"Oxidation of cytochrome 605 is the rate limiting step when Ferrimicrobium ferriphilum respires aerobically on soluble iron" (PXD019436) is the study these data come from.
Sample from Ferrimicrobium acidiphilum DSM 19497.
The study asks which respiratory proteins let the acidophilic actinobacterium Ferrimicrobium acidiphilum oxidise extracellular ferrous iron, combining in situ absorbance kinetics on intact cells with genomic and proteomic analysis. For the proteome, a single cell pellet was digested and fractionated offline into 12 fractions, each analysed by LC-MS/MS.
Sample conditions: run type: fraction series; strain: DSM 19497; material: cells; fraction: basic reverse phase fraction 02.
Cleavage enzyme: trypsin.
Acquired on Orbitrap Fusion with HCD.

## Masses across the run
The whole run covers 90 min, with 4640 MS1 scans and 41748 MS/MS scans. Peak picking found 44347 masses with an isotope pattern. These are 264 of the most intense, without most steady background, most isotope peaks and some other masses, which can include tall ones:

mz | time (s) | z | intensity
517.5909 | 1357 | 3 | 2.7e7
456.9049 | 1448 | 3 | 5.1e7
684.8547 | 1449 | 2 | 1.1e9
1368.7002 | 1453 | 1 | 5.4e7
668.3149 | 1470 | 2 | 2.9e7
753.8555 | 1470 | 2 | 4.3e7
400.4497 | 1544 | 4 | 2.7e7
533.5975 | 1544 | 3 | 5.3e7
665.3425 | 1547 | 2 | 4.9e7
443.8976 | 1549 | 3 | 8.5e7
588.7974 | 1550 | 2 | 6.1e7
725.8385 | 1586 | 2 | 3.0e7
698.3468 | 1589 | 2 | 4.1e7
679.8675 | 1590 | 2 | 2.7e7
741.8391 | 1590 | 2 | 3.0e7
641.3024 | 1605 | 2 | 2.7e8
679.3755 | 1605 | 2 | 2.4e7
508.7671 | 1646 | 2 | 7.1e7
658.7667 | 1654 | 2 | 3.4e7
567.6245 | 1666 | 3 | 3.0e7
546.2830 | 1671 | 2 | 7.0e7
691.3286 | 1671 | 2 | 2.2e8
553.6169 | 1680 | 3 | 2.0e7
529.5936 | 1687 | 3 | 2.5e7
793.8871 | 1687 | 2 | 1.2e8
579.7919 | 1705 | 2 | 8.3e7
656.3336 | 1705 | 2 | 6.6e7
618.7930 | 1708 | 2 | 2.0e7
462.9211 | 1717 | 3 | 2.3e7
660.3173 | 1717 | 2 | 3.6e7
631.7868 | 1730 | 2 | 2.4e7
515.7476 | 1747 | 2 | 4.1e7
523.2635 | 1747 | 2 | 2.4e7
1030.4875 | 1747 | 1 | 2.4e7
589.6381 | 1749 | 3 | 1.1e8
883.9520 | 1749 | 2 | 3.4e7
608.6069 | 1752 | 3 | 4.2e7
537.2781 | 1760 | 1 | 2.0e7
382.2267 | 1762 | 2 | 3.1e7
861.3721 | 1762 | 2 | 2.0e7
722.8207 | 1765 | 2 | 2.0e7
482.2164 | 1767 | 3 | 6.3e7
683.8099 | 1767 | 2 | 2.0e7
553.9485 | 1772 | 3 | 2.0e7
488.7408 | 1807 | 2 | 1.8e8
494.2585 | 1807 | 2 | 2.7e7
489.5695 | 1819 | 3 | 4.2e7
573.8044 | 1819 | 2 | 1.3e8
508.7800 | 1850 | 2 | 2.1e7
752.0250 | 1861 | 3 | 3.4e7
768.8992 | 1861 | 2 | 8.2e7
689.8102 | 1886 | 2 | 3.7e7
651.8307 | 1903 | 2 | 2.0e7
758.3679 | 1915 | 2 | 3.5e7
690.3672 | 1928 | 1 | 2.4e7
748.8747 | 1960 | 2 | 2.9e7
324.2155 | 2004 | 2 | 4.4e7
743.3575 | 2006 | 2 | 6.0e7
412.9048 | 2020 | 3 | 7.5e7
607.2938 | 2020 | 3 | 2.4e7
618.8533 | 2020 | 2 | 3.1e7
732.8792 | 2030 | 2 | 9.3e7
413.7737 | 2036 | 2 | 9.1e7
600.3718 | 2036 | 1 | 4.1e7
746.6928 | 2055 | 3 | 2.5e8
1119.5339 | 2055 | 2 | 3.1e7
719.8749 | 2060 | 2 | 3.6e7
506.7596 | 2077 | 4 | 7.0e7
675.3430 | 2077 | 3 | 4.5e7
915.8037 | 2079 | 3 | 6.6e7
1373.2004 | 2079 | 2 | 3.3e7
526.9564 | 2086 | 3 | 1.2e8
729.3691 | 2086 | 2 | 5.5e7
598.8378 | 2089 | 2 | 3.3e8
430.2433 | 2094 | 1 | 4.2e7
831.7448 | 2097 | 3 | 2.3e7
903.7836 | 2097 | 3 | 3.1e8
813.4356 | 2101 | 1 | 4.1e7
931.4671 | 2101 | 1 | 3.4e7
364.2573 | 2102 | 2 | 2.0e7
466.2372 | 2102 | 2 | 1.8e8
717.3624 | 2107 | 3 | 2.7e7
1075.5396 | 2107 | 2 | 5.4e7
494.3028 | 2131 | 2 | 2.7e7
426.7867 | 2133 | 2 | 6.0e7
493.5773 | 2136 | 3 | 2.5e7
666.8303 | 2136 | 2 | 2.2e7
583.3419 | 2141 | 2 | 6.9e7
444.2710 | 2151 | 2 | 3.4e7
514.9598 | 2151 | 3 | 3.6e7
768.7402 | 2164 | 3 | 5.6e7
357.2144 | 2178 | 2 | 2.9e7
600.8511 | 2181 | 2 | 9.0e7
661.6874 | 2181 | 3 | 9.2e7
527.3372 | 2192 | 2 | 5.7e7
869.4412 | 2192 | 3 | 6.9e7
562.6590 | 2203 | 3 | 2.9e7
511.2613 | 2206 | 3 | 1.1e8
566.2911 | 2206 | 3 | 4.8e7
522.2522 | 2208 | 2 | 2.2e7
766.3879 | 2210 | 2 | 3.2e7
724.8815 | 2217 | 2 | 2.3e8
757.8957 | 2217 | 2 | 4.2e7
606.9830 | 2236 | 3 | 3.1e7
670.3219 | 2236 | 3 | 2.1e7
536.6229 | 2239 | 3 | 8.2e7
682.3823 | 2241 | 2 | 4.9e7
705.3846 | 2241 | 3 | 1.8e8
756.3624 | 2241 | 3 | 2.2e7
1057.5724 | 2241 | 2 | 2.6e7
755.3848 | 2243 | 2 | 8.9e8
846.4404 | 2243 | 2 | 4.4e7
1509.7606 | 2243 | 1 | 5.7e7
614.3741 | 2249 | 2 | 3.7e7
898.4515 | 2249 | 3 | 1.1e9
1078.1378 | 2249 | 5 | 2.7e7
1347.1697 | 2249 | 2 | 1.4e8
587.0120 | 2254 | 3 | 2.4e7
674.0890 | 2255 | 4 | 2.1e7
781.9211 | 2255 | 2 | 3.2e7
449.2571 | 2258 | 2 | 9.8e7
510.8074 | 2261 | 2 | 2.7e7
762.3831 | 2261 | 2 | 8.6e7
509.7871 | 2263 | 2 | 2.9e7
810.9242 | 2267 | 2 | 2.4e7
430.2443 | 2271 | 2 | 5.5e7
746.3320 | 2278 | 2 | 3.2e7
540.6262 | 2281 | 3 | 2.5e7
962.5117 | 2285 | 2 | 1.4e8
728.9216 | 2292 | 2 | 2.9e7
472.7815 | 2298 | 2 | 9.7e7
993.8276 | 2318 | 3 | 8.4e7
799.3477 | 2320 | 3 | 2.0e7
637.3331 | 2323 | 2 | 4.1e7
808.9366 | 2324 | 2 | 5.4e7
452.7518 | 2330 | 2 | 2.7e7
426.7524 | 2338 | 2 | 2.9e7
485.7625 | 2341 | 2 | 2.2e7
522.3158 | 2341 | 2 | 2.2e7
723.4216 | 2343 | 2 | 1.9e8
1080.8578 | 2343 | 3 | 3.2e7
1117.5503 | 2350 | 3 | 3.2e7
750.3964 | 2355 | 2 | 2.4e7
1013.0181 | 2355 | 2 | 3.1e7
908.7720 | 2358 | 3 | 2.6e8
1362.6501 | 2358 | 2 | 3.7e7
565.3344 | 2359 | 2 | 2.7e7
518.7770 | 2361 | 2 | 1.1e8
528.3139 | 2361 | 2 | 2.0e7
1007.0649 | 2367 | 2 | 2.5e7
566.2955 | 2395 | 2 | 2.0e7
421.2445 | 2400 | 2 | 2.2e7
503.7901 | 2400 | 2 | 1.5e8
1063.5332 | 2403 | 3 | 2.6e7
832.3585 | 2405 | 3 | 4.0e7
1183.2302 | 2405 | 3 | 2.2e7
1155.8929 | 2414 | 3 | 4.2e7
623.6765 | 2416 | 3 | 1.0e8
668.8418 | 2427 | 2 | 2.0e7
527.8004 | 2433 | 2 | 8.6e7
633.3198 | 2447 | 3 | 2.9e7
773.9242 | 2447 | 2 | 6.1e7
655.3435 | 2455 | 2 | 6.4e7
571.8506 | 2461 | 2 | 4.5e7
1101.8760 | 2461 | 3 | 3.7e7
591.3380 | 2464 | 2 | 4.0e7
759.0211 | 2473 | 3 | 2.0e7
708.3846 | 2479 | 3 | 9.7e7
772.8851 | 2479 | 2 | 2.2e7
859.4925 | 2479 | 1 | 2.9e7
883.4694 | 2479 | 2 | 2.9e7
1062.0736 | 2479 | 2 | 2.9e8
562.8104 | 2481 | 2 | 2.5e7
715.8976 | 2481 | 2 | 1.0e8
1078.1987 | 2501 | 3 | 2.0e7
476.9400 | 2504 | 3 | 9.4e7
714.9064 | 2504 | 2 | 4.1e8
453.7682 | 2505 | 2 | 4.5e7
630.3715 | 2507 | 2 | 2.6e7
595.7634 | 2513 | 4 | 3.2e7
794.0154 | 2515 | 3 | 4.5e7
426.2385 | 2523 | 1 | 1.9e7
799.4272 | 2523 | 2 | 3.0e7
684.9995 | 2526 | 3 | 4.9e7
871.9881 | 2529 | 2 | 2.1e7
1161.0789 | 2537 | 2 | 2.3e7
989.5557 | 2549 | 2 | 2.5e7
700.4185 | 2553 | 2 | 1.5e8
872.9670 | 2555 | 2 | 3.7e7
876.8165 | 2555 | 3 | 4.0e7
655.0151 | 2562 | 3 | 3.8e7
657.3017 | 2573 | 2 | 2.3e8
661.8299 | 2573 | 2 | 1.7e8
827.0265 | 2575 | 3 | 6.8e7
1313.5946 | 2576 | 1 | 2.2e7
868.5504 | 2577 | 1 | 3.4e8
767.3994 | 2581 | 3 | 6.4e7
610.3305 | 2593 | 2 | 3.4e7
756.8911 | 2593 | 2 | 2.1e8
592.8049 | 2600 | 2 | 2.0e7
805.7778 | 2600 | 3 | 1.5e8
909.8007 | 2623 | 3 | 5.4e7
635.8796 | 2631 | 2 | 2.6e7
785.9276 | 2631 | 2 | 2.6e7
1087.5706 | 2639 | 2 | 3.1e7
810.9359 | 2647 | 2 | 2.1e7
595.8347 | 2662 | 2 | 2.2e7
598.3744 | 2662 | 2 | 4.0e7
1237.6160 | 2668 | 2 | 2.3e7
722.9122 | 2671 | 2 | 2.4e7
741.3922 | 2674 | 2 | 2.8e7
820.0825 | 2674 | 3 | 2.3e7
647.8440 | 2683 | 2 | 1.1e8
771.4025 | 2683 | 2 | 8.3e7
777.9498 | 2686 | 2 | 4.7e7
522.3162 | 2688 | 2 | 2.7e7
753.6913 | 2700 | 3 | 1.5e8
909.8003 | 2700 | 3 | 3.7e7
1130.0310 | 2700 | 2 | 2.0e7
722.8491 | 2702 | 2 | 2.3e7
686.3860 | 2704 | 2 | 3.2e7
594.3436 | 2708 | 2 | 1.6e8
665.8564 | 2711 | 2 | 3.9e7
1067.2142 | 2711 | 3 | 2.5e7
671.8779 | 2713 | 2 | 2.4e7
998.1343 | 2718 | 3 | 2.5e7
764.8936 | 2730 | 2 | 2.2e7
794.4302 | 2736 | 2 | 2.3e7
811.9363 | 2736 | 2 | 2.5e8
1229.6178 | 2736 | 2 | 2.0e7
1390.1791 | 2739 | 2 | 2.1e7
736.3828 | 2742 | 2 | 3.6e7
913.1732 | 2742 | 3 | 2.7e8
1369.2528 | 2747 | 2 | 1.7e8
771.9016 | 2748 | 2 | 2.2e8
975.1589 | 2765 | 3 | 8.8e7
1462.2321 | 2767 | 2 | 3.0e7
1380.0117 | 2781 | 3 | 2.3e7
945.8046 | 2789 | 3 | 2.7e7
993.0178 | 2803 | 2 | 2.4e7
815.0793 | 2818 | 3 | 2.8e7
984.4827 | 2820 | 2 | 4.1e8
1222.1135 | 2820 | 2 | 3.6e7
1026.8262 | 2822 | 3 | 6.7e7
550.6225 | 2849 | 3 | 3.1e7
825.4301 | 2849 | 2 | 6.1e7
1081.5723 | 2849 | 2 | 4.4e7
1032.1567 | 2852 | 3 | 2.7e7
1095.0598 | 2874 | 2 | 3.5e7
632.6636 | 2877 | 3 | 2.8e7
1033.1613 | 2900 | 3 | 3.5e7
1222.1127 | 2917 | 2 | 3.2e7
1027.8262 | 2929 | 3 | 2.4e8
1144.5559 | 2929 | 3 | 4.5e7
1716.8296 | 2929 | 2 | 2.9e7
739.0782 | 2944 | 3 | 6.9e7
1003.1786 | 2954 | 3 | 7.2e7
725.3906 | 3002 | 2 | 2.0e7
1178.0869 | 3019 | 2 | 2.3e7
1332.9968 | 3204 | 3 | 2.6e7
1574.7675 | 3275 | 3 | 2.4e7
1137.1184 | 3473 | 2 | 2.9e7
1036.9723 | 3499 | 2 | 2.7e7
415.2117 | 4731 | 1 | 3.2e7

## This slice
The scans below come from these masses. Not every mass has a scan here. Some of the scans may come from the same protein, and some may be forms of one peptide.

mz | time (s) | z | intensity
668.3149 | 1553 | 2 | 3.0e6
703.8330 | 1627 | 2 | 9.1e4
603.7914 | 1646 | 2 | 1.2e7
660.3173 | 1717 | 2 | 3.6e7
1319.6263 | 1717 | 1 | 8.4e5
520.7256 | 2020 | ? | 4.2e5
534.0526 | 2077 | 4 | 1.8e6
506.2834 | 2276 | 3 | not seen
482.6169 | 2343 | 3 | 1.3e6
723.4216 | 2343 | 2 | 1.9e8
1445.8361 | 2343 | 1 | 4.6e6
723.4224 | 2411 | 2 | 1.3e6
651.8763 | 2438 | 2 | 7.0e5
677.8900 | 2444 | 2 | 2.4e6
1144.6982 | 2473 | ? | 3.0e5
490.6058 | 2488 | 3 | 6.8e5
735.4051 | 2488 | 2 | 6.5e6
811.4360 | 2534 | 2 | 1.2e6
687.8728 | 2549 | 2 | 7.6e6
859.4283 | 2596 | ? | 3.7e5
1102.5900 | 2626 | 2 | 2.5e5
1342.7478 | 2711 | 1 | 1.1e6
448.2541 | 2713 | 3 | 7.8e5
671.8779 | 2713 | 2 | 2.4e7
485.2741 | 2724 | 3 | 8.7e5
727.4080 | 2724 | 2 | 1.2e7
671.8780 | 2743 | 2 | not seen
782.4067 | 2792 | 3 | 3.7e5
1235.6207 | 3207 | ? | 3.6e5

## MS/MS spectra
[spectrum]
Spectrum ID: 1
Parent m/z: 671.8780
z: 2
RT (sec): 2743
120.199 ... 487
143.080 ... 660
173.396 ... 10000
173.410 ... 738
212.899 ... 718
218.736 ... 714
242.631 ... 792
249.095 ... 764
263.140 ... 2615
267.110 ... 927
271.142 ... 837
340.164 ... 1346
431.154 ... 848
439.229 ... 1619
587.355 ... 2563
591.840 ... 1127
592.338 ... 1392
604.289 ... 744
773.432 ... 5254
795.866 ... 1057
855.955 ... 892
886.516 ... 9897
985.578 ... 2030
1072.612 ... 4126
Peak identities:
b2	143.08
b3	271.14
b4-H2O	340.16
b5-H2O	439.23
y5	587.36
y10-H2O(2+)	591.84
y10-NH3(2+)	592.34
y6	773.43
y7	886.52
y8	985.58
y9	1072.61
Hits:
1) AAQSVLWDLALR (99%)

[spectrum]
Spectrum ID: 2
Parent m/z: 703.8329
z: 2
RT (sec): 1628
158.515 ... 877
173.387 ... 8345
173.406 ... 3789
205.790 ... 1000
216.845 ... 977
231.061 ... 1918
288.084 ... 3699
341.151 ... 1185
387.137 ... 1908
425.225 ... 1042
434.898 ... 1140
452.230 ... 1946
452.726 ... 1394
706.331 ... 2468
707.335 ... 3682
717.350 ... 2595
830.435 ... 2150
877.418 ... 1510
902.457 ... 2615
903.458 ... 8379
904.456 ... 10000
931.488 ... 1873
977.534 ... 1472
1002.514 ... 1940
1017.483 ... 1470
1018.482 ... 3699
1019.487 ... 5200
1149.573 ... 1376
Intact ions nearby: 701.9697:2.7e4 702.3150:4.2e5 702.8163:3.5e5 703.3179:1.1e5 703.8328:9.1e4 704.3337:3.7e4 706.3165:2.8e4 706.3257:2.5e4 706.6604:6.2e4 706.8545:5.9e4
Peak identities:
b3-H2O	387.14
y6	717.35
y7	830.44
y8	931.49
y9	1002.51
y10	1149.57
Hits:
1) EQM[+15.9949]ATLNEVERA (90%)

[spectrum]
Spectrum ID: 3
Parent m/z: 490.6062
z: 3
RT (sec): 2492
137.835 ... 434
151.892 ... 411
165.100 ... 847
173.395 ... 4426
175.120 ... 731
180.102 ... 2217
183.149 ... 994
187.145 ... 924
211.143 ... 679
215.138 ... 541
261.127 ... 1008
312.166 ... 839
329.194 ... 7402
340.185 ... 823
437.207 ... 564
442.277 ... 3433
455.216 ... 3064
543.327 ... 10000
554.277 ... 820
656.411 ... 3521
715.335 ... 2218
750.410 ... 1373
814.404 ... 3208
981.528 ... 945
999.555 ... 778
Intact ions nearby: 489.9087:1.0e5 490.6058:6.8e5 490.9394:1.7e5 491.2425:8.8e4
Peak identities:
y3(2+)	165.10
y1	175.12
int PI-CO	183.15
int LT-CO	187.15
int PI	211.14
int LT	215.14
b2	261.13
y3-NH3	312.17
y3	329.19
int PIE	340.19
y4	442.28
int PIED	455.22
y5	543.33
y6	656.41
b6	715.34
b7-CH4SO	750.41
b7	814.40
y9	999.56
Hits:
1) LM[+15.9949]PIEDVLTIPGR (98%)

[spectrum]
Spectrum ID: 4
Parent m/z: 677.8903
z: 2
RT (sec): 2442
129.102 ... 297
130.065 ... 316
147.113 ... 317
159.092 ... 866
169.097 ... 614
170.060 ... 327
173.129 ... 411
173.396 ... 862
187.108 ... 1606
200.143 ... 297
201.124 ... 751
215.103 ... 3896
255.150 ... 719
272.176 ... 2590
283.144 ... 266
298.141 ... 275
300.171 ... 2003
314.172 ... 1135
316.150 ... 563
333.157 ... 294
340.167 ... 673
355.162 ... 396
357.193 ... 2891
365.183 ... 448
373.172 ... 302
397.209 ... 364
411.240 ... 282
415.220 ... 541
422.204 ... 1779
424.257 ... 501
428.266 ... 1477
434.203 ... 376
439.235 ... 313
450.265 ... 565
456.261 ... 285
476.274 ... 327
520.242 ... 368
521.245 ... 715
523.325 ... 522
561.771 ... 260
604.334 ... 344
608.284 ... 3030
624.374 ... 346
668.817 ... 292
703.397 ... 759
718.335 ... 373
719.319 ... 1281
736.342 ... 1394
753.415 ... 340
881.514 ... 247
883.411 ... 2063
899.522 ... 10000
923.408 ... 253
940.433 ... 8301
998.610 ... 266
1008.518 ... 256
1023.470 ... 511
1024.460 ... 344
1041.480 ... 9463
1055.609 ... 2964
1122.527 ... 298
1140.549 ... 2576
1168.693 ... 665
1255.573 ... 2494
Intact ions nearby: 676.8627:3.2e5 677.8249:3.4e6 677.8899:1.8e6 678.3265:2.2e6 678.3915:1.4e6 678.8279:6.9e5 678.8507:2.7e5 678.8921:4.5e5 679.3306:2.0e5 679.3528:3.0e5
Peak identities:
y1-H2O	129.10
y1	147.11
imm W	159.09
a2	272.18
b2	300.17
b3	357.19
int PVVQ	424.26
a4	428.27
y8(2+)	450.27
b4	456.26
y4	476.27
int PVVQV	523.33
y5	604.33
int PVVQVT	624.37
y6	703.40
y8-H2O	881.51
y8	899.52
y10	1055.61
y11	1168.69
Hits:
1) WLGVPVVQVTQ[+0.9840]K (90%)
2) WLGVPVVQ[+0.9840]VTQK (5%)

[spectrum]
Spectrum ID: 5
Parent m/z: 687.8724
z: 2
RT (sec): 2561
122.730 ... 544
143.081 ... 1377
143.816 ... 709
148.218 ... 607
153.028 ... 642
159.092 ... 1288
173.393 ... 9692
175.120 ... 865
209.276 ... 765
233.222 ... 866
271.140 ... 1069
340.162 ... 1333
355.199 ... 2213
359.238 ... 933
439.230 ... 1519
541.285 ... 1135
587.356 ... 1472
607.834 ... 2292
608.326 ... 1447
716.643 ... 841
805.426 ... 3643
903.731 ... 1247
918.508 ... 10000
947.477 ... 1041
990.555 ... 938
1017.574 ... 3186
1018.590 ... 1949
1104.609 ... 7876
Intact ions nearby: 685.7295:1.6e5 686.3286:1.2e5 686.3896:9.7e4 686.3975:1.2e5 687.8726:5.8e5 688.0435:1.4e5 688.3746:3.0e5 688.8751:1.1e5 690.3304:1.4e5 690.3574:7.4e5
Compared with scan 1, this peptide measures about 31.99 Da heavier. Recurring here: scan 1's b2, b3 and y5. Moved by the same mass: that scan's y6 to 805.43, y7 to 918.51, y8 to 1017.57, y9 to 1104.61.
Peak identities:
b2	143.08
imm W	159.09
y1	175.12
b3	271.14
b4-H2O	340.16
y3	359.24
b5-H2O	439.23
y5	587.36
y10-H2O(2+)	607.83
y10-NH3(2+)	608.33
y6	805.43
y7	918.51
y8	1017.57
y9	1104.61
Hits:
1) AAQSVLW[+31.9898]DLALR (90%)

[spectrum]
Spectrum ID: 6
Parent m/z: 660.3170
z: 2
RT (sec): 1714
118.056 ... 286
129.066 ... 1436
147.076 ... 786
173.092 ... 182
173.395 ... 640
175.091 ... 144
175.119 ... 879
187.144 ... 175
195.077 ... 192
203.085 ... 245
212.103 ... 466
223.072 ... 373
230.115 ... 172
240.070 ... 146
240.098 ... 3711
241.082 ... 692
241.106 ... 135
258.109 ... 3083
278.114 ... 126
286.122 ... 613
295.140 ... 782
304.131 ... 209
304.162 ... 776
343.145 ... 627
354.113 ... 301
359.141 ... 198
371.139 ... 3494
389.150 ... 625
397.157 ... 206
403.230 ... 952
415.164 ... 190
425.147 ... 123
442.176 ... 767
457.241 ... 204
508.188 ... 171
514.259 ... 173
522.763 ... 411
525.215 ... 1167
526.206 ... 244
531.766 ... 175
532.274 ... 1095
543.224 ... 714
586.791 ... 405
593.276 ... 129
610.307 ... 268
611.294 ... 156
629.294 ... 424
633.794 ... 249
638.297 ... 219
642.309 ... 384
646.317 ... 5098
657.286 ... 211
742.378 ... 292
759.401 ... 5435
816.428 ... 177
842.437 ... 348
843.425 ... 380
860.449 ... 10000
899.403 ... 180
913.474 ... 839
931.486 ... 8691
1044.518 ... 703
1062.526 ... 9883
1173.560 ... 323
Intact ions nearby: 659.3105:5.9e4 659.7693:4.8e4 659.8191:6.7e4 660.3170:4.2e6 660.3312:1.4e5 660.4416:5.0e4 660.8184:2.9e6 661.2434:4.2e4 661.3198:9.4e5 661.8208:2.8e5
Peak identities:
int AT	173.09
int MA-CO	175.09
y1	175.12
int MA	203.09
a2	230.12
b2-H2O	240.10
b2-NH3	241.08
b2	258.11
int MAT-H2O	286.12
int MAT	304.13
y2	304.16
b3-H2O	371.14
b3	389.15
y3	403.23
b4-H2O	442.18
y8-H2O(2+)	457.24
y4-H2O	514.26
y9-H2O(2+)	522.76
y9(2+)	531.77
y4	532.27
b5-H2O	543.22
y10-H2O(2+)	586.79
y5-NH3	629.29
y5	646.32
y6-NH3	742.38
y6	759.40
y7-H2O	842.44
y7-NH3	843.43
y7	860.45
y8-H2O	913.47
y8	931.49
y9-H2O	1044.52
y9	1062.53
y10-NH3	1173.56
Hits:
1) EQMATLNEVER (99%)

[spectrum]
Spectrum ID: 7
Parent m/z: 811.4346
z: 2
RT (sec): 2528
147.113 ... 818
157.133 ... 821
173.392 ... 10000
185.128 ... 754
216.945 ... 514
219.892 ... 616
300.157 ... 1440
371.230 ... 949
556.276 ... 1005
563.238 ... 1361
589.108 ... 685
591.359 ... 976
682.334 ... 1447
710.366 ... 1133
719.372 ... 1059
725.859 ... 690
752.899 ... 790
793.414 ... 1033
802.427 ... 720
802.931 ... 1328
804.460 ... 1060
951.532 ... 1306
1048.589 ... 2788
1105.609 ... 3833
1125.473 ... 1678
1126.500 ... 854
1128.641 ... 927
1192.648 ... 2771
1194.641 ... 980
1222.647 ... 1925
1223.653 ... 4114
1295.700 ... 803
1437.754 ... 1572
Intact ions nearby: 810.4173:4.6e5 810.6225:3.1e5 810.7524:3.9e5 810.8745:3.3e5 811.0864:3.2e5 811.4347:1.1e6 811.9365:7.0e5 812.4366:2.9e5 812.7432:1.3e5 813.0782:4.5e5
Peak identities:
y1	147.11
a2	157.13
b2	185.13
b7-H2O	556.28
y5	591.36
y14-H2O(2+)	710.37
y14(2+)	719.37
parent-H2O(2+)	802.43
parent-NH3(2+)	802.93
y7	804.46
y8	951.53
y9	1048.59
y10	1105.61
y11-CH4SO	1128.64
y11	1192.65
y14	1437.75
Hits:
1) LASGTSGPFNVAM[+15.9949]LIK (99%)

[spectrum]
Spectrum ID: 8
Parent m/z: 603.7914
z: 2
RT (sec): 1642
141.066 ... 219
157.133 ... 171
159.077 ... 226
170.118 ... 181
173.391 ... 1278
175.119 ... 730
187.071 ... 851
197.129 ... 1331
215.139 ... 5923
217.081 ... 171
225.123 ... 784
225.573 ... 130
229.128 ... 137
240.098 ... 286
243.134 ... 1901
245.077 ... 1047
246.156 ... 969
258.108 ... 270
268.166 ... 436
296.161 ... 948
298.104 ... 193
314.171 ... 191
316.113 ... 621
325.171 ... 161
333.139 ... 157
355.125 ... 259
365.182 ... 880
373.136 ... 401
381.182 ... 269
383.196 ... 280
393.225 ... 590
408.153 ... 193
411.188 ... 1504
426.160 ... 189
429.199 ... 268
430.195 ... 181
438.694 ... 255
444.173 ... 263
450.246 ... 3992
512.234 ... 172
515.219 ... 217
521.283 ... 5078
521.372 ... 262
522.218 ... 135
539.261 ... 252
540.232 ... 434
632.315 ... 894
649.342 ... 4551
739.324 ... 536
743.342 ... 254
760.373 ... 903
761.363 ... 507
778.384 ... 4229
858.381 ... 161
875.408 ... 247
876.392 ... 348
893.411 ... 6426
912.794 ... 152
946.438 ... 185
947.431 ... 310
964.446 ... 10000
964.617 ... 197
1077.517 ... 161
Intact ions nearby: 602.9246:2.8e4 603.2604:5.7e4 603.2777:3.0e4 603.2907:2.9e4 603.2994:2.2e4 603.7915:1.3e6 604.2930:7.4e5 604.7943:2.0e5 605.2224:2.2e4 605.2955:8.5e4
Peak identities:
int AD-CO	159.08
y1	175.12
int AD	187.07
a2	215.14
int DE-CO	217.08
b2-H2O	225.12
y2-NH3	229.13
int EQ-H2O	240.10
b2	243.13
int DE	245.08
y2	246.16
int EQ	258.11
b3-H2O	296.16
int ADE-H2O	298.10
b3	314.17
int ADE	316.11
y6(2+)	325.17
int DEQ-H2O	355.13
int DEQ	373.14
y7-NH3(2+)	381.18
y3	393.23
b4-H2O	411.19
b4	429.20
y8-NH3(2+)	438.69
int ADEQ	444.17
y4	450.25
y5	521.28
b5-H2O	540.23
y6-NH3	632.32
y6	649.34
b7-H2O	739.32
y7-H2O	760.37
y7-NH3	761.36
y7	778.38
y8-H2O	875.41
y8-NH3	876.39
y8	893.41
y9-H2O	946.44
y9	964.45
Hits:
1) ELADEQAGFAR (99%)

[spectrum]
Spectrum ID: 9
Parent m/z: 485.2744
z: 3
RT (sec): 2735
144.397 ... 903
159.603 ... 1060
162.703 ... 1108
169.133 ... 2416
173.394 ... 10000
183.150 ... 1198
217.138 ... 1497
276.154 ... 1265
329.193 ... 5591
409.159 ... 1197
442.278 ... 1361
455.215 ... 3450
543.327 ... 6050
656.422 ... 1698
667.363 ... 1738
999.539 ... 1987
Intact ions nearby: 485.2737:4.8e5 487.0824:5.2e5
Against scan 3, this peptide measures about 16.00 Da lighter. Recurring here: that scan's y3, y4, y5, y6 and y9.
Peak identities:
a2	217.14
y3	329.19
y4	442.28
int PIED	455.22
y5	543.33
y6	656.42
int PIEDVL	667.36
y9	999.54
Hits:
1) LMPIEDVLTIPGR (90%)

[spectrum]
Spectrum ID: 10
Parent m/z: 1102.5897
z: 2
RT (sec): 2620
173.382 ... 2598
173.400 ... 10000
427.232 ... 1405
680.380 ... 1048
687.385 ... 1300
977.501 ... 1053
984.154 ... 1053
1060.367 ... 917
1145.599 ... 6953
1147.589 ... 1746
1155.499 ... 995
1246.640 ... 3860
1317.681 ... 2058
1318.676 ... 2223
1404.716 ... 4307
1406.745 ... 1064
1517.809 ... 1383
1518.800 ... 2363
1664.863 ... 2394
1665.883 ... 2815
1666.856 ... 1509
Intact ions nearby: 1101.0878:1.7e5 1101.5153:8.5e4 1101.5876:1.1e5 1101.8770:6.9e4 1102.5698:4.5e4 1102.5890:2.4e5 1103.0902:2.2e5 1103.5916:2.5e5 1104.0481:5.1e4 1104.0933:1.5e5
Peak identities:
b4	427.23
b6	687.39
y9	977.50
y11	1145.60
y12	1246.64
y13	1317.68
y13 iso1	1318.68
y14	1404.72
y15	1517.81
y15 iso1	1518.80
y16	1664.86
Hits:
1) INQAIFLSATPAPYEIAASAR (90%)

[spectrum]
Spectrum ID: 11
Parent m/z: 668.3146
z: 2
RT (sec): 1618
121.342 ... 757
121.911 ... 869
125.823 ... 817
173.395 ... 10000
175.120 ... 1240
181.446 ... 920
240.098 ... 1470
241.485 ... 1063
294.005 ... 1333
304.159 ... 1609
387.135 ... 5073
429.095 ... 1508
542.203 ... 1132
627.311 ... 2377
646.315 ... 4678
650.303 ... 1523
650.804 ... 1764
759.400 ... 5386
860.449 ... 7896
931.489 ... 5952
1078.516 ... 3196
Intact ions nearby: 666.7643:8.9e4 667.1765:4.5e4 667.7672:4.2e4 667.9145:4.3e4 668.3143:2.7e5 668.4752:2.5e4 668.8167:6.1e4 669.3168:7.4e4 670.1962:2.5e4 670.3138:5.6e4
Compared with scan 6, this peptide measures about 16.00 Da heavier. The peaks in common include that scan's y1, y2, y5, y6, y7 and y8. Shifted by that mass: scan 6's y9 to 1078.52.
Peak identities:
y1	175.12
b2-H2O	240.10
y2	304.16
b3-H2O	387.14
y5	646.32
y6	759.40
y7	860.45
y8	931.49
y9	1078.52
Hits:
1) EQM[+15.9949]ATLNEVER (99%)

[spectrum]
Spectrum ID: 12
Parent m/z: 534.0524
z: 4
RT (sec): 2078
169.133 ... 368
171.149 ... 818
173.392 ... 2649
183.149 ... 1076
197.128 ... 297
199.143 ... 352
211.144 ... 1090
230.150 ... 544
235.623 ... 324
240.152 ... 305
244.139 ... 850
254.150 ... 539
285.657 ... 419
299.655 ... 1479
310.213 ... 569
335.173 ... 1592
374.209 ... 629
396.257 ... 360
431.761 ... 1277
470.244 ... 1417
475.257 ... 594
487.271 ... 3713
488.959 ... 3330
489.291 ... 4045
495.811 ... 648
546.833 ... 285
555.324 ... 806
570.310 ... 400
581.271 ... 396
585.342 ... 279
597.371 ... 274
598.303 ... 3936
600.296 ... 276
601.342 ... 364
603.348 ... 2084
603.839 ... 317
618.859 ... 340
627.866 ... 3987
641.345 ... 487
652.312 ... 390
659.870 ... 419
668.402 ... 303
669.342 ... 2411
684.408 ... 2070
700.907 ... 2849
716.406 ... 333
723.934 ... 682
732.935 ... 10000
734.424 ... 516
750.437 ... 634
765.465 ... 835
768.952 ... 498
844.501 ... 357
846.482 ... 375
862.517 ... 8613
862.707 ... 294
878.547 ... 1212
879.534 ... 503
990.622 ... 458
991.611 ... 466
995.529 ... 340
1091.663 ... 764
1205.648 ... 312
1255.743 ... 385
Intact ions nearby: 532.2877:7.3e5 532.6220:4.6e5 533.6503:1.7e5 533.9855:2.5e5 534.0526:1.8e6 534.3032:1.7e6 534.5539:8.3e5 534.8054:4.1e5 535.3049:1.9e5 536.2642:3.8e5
Peak identities:
a2	169.13
int PL-CO	183.15
b2	197.13
int PL	211.14
int TK	230.15
b3	310.21
int PLY	374.21
y8(2+)	431.76
b4	470.24
int PLYT	475.26
y13(3+)	488.96
y13(3+) iso1	489.29
y9(2+)	495.81
y15(3+)	555.32
a5	570.31
b5-NH3	581.27
y5	597.37
b5	598.30
int PLYTK	603.35
y11-H2O(2+)	618.86
y11(2+)	627.87
a6	641.35
b6-NH3	652.31
b6	669.34
y12(2+)	684.41
y13-H2O(2+)	723.93
y13(2+)	732.94
y7	765.47
y8-H2O	844.50
y8	862.52
y10	1091.66
Hits:
1) PVLC[+57.0215]QAPLYTKPPASLHLK (99%)

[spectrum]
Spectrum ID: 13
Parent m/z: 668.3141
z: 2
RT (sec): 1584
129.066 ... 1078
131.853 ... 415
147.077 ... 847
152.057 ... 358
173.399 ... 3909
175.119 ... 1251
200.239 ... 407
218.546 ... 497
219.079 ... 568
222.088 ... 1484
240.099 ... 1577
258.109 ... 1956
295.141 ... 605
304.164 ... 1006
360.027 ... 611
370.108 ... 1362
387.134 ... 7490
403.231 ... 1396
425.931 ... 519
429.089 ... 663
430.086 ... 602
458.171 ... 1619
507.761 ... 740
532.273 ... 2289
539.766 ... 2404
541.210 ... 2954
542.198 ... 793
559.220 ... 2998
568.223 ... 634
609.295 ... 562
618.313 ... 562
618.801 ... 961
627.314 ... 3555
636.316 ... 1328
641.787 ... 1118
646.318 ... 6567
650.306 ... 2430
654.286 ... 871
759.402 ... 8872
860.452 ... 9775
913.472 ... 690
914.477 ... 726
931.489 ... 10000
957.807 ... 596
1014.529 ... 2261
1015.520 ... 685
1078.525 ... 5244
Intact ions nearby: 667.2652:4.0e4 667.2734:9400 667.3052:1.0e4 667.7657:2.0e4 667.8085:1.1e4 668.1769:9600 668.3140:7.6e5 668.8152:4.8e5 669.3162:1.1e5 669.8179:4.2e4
Same precursor as scan 11. Recurring here: scan 11's y1, y2, y5, y6, y7, y8 and y9.
Peak identities:
y1	175.12
int M[+15.9949]A	219.08
b2-H2O	240.10
b2	258.11
y2	304.16
b3-H2O	387.13
y3	403.23
b4-H2O	458.17
y4	532.27
y9(2+)	539.77
b5-H2O	559.22
parent-CH4SO(2+)	636.32
y5	646.32
y6	759.40
y7	860.45
y8-H2O	913.47
y8-H2O iso1	914.48
y8	931.49
y9-CH4SO	1014.53
y9	1078.53
Hits:
1) EQM[+15.9949]ATLNEVER (99%)

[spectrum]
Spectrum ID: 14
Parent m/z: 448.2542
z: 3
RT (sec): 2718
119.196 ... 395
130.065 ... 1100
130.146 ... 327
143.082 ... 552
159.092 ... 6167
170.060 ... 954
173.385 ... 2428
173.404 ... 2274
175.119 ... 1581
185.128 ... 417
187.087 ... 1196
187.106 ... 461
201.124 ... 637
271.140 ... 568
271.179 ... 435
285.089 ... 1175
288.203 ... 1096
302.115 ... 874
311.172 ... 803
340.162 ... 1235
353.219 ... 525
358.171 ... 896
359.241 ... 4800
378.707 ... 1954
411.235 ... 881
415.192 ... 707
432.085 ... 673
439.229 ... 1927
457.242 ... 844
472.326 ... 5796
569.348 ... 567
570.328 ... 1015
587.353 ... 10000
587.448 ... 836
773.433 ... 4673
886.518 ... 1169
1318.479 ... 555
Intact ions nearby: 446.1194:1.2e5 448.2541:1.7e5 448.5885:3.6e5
The same neutral mass as scan 1, at another charge and at about the same time. Recurring here: scan 1's b2, b3, y5, y6 and y7.
Peak identities:
b2	143.08
imm W	159.09
y1	175.12
int LA	185.13
int SV	187.11
b3	271.14
y2-NH3	271.18
y2	288.20
int WD	302.12
b4-H2O	340.16
b4	358.17
y3	359.24
y6-NH3(2+)	378.71
b5-H2O	439.23
b5	457.24
y4	472.33
y5-H2O	569.35
b6	570.33
y5	587.35
y6	773.43
y7	886.52
Hits:
1) AAQSVLWDLALR (99%)

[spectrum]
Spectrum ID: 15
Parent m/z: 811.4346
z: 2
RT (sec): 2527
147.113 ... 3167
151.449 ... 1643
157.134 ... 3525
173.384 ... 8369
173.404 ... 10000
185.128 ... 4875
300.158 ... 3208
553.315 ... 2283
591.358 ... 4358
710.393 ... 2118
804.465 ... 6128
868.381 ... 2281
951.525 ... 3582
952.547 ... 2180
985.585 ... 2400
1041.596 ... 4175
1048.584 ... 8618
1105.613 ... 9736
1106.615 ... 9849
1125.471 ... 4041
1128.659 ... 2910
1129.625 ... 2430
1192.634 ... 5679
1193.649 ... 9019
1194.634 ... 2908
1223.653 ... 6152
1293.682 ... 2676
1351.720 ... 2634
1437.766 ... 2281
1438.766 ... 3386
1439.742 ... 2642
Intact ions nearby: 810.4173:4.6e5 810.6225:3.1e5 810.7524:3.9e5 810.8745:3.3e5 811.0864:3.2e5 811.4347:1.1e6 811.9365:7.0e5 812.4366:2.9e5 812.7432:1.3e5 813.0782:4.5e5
The same precursor as scan 7 and at about the same time. Shared peaks include that scan's y1, y5, y7, y8, y9, y10, y11 and y14.
Peak identities:
y1	147.11
a2	157.13
b2	185.13
y10(2+)	553.32
y5	591.36
y7	804.47
y8	951.53
y9	1048.58
y10	1105.61
y10 iso1	1106.62
y11	1192.63
y12	1293.68
y14	1437.77
y14 iso1	1438.77
Hits:
1) LASGTSGPFNVAM[+15.9949]LIK (99%)

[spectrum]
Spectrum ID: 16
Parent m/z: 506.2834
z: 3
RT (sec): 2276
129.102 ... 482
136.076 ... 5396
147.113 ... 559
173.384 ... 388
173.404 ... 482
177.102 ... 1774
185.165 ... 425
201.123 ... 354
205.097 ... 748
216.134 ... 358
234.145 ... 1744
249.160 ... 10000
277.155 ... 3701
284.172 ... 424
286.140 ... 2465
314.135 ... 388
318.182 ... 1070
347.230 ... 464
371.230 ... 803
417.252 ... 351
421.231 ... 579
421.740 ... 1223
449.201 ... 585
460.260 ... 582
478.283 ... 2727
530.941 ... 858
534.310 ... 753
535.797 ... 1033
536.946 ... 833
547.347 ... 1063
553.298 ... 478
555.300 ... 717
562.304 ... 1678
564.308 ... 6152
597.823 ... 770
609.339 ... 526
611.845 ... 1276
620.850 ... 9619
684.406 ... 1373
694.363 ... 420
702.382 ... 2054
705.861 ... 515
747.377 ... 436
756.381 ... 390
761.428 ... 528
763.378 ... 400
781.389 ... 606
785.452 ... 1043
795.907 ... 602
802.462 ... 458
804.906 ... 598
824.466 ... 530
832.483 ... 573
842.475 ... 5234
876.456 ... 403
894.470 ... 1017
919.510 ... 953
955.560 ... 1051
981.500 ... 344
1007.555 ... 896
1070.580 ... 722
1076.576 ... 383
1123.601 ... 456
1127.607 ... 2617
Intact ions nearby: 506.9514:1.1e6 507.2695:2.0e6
Peak identities:
y1-H2O	129.10
imm Y	136.08
y1	147.11
int SL	201.12
y2-H2O	216.13
y2	234.15
a2	249.16
b2	277.16
int LGD	286.14
y3	347.23
y8(2+)	421.74
int YLGD	449.20
y9(2+)	478.28
y10(2+)	535.80
y5	547.35
y11-H2O(2+)	555.30
y11(2+)	564.31
y12-H2O(2+)	611.85
y12(2+)	620.85
y6	684.41
y13(2+)	702.38
y7	785.45
y8-H2O	824.47
y8	842.48
y9	955.56
y10	1070.58
y11	1127.61
Hits:
1) LYLGDIGTHSLLSK (99%)
Probably mixed in: GFIVPTDTAGFSANLIHHK [z=4] - b2 205.10, y2 284.17, b3 318.18, b4 417.25, y3 421.23, y7 832.48, y8 919.51, y10 1123.60

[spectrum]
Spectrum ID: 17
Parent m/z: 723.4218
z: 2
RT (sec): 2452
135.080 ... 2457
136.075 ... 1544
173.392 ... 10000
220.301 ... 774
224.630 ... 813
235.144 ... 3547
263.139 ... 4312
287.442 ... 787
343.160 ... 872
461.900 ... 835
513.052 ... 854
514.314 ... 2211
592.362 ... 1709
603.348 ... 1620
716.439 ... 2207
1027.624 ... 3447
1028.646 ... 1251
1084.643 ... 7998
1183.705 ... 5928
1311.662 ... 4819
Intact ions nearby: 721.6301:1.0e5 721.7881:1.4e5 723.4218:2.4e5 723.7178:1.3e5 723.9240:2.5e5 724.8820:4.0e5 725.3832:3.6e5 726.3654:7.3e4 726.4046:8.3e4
Peak identities:
imm Y	136.08
a2	235.14
b2	263.14
y10(2+)	514.31
y12(2+)	592.36
y6	603.35
y7	716.44
y10	1027.62
y11	1084.64
y12	1183.71
Hits:
1) YVVGPTLLTGNAIK (90%)

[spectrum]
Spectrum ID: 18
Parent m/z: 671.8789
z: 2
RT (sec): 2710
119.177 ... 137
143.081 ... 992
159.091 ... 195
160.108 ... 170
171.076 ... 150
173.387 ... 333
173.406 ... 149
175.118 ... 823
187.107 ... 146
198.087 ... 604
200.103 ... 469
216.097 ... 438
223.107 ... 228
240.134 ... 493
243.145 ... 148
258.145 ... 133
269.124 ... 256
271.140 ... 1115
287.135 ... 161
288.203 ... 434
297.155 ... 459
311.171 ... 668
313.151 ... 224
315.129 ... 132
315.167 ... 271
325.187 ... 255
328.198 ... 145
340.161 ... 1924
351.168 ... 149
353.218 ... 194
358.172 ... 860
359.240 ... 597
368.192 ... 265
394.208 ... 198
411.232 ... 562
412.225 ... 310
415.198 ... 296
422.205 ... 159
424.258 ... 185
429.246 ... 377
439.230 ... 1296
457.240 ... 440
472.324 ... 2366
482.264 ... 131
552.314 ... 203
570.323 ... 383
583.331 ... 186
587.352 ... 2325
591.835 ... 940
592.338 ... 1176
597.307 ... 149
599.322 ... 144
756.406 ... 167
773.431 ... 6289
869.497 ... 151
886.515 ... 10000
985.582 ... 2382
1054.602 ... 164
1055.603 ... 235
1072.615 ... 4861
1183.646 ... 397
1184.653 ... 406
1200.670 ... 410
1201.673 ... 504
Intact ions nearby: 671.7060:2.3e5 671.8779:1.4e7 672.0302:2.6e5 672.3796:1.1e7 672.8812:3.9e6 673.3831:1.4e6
The same precursor as scan 1. Recurring here: that scan's b2, b3, y5, y6, y7, y8 and y9.
Peak identities:
b2	143.08
imm W	159.09
y1	175.12
int SV	187.11
int QS-H2O	198.09
int AQ	200.10
int QS	216.10
a3	243.15
int AQS-H2O	269.12
b3	271.14
int AQS	287.14
y2	288.20
int QSV-H2O	297.16
int QSV	315.17
b4-H2O	340.16
b4	358.17
y3	359.24
int LWD	415.20
a5	429.25
b5-H2O	439.23
b5	457.24
y4	472.32
b6-H2O	552.31
b6	570.32
y5	587.35
y10-H2O(2+)	591.84
y10-H2O(2+) iso1	592.34
b7	756.41
y6	773.43
y7	886.52
y8	985.58
y9-H2O	1054.60
y9	1072.62
y10-NH3	1183.65
y10-NH3 iso1	1184.65
y10	1200.67
y10 iso1	1201.67
Hits:
1) AAQSVLWDLALR (99%)

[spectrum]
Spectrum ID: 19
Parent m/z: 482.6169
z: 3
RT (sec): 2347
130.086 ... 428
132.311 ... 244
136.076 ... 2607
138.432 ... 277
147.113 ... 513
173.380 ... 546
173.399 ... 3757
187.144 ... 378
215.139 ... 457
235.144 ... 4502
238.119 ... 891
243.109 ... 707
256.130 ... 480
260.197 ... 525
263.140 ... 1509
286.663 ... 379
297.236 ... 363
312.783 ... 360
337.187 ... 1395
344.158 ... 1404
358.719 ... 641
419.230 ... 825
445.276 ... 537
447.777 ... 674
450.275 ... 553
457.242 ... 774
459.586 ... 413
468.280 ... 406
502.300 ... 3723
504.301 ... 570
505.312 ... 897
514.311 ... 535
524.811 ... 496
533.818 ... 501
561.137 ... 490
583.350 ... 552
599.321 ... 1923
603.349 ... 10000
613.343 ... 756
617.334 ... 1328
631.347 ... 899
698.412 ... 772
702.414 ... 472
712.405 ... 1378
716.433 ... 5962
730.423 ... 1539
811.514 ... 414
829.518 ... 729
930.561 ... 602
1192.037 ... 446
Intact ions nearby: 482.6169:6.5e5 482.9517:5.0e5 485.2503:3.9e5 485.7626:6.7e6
Same neutral mass as scan 17, in a different charge state, but 2 min earlier. Shared peaks include scan 17's b2, y6, y7 and y10(2+).
Peak identities:
y1-NH3	130.09
imm Y	136.08
y1	147.11
int TL-CO	187.14
int TL	215.14
a2	235.14
int GPT-H2O	238.12
int GNA	243.11
int GPT	256.13
y2	260.20
b2	263.14
int TGNA	344.16
y7(2+)	358.72
b4	419.23
y4	445.28
y5	502.30
y10-H2O(2+)	505.31
y10(2+)	514.31
y11-H2O(2+)	533.82
y12-H2O(2+)	583.35
b6-H2O	599.32
y6	603.35
b6	617.33
b7-H2O	712.41
y7	716.43
b7	730.42
y8-H2O	811.51
y8	829.52
y9	930.56
Hits:
1) YVVGPTLLTGNAIK (99%)

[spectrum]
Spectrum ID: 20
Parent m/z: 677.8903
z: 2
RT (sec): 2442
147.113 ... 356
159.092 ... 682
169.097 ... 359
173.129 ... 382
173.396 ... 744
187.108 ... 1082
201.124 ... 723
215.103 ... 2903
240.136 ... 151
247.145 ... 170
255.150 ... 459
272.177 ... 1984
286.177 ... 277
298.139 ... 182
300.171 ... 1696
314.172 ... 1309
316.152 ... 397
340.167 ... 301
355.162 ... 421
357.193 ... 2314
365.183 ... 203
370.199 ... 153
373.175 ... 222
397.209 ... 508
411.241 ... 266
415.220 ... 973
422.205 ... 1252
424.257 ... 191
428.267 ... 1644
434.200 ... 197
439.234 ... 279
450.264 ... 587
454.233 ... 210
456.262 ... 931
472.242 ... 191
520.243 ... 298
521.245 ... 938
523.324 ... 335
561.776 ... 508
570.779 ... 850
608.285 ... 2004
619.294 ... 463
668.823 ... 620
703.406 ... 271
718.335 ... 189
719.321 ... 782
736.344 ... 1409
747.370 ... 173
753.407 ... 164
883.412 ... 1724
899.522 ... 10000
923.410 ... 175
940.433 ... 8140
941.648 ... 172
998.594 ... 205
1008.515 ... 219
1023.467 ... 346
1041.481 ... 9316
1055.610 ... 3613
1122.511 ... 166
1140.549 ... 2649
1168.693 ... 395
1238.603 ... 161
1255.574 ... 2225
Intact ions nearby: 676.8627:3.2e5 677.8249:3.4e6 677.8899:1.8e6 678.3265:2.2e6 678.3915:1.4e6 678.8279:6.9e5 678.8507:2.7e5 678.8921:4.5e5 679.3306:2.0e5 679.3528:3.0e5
Same precursor as scan 4 and at about the same time. A modification may sit on another residue here, which would move the fragments between the two sites. Recurring here: scan 4's b3, b4, y1, y6, y8, y8(2+), y10 and y11.
Peak identities:
y1	147.11
imm W	159.09
a2	272.18
b2	300.17
b3	357.19
a4	428.27
y8(2+)	450.26
b4	456.26
y6	703.41
y8	899.52
y9	998.59
y10	1055.61
y11	1168.69
Hits:
1) WLGVPVVQ[+0.9840]VTQK (55%)
2) WLGVPVVQVTQ[+0.9840]K (40%)

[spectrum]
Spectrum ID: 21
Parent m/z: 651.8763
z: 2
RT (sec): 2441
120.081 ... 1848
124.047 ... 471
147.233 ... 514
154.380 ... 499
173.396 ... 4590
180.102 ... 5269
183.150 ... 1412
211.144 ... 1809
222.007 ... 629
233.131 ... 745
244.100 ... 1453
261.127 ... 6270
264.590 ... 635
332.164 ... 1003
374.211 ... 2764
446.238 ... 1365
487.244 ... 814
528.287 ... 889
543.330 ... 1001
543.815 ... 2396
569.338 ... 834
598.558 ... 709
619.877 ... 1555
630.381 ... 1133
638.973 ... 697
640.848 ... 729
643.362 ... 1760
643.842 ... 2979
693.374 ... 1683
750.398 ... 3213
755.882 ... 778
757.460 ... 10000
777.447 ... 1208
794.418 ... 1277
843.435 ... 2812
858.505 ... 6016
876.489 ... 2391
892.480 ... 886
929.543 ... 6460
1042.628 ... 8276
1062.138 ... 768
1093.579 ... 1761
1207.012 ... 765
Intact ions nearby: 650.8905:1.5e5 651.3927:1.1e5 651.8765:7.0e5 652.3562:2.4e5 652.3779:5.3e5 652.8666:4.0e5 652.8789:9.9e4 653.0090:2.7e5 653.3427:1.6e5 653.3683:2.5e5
Peak identities:
a2	233.13
b2	261.13
int M[+15.9949]IA	332.16
b3	374.21
b5-H2O	528.29
parent-CH4SO(2+)	619.88
parent-NH3(2+)	643.36
y7	757.46
y8	858.51
y9	929.54
y10	1042.63
Hits:
1) LM[+15.9949]IATPASLLTR (90%)

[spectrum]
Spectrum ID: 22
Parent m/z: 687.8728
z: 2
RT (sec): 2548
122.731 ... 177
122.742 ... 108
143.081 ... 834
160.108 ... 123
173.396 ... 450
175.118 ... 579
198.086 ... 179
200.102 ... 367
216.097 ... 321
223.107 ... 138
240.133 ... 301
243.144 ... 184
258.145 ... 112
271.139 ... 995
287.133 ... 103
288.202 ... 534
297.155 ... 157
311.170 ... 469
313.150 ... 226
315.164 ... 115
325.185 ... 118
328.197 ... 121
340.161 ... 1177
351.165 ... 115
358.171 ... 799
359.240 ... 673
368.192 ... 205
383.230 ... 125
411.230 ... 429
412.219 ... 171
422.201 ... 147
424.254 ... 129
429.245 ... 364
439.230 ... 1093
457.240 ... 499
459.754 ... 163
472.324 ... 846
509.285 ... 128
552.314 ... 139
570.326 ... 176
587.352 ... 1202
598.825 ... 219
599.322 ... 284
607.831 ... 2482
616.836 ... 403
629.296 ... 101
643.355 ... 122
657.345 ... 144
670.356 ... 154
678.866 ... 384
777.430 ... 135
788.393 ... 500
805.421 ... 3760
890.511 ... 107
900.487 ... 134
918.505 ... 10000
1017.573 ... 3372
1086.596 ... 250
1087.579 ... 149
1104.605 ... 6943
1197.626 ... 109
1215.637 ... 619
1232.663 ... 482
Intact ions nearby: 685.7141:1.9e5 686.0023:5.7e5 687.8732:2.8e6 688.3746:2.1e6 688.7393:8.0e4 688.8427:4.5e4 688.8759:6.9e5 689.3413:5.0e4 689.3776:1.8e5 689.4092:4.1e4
Same precursor as scan 5 and at about the same time. The peaks in common include scan 5's b3, y1, y3, y5, y6, y7, y8 and y9.
Peak identities:
b2	143.08
y1	175.12
int QS-H2O	198.09
int AQ	200.10
int QS	216.10
a3	243.14
b3	271.14
int AQS	287.13
y2	288.20
int QSV-H2O	297.16
int QSV	315.16
b4-H2O	340.16
b4	358.17
y3	359.24
a5	429.25
b5-H2O	439.23
b5	457.24
y7(2+)	459.75
y4	472.32
y8(2+)	509.29
b6-H2O	552.31
b6	570.33
y5	587.35
y10-H2O(2+)	607.83
y10(2+)	616.84
y11-H2O(2+)	643.36
parent-H2O(2+)	678.87
b7	788.39
y6	805.42
y7-H2O	900.49
y7	918.51
y8	1017.57
y9-H2O	1086.60
y9-NH3	1087.58
y9	1104.61
y10-NH3	1215.64
y10	1232.66
Hits:
1) AAQSVLW[+31.9898]DLALR (90%)

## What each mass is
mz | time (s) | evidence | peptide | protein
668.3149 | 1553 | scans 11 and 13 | EQM[+15.9949]ATLNEVER | tig
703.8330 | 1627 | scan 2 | EQM[+15.9949]ATLNEVERA | tig
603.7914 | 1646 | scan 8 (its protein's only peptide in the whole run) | ELADEQAGFAR | galT (rests on one peptide)
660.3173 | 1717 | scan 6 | EQMATLNEVER | tig
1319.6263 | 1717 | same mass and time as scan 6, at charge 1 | EQMATLNEVER | tig
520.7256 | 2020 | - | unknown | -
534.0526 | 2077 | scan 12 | PVLC[+57.0215]QAPLYTKPPASLHLK | secD
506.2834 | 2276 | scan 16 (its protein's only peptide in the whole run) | LYLGDIGTHSLLSK | hrdB (rests on one peptide)
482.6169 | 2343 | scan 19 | YVVGPTLLTGNAIK | secD
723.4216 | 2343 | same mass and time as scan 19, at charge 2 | YVVGPTLLTGNAIK | secD
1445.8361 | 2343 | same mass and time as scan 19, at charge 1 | YVVGPTLLTGNAIK | secD
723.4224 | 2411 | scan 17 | YVVGPTLLTGNAIK | secD
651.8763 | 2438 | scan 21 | LM[+15.9949]IATPASLLTR | rplD
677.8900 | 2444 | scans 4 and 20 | WLGVPVVQVTQ[+0.9840]K (site uncertain) | secD
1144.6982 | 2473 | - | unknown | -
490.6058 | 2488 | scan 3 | LM[+15.9949]PIEDVLTIPGR | tuf
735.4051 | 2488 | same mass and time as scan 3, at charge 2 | LM[+15.9949]PIEDVLTIPGR | tuf
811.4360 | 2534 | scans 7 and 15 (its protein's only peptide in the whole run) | LASGTSGPFNVAM[+15.9949]LIK | Protein-glutamine gamma-glutamyltransferase TgpA N-terminal domain-containing protein (A0A0D8FR74) (rests on one peptide)
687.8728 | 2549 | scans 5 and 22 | AAQSVLW[+31.9898]DLALR | tig
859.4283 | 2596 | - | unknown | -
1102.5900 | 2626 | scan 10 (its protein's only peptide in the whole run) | INQAIFLSATPAPYEIAASAR | uvrB2 (rests on one peptide)
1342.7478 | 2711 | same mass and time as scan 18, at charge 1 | AAQSVLWDLALR | tig
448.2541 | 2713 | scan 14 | AAQSVLWDLALR | tig
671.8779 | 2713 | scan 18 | AAQSVLWDLALR | tig
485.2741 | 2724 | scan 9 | LMPIEDVLTIPGR | tuf
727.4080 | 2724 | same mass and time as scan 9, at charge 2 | LMPIEDVLTIPGR | tuf
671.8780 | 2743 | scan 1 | AAQSVLWDLALR | tig
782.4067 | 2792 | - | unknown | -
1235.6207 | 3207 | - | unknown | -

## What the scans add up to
- Scans 1, 2, 5, 6, 11, 13, 14, 18 and 22: 3 peptides of Trigger factor (tig, A0A0D8FY46). These scans cover residues 148-159 and 352-363 of its 460 residues.
- Scans 4, 12, 17, 19 and 20: 3 peptides of Protein translocase subunit SecD (secD, A0A0D8FXC6). These scans cover residues 111-129, 182-195 and 471-482 of its 500 residues.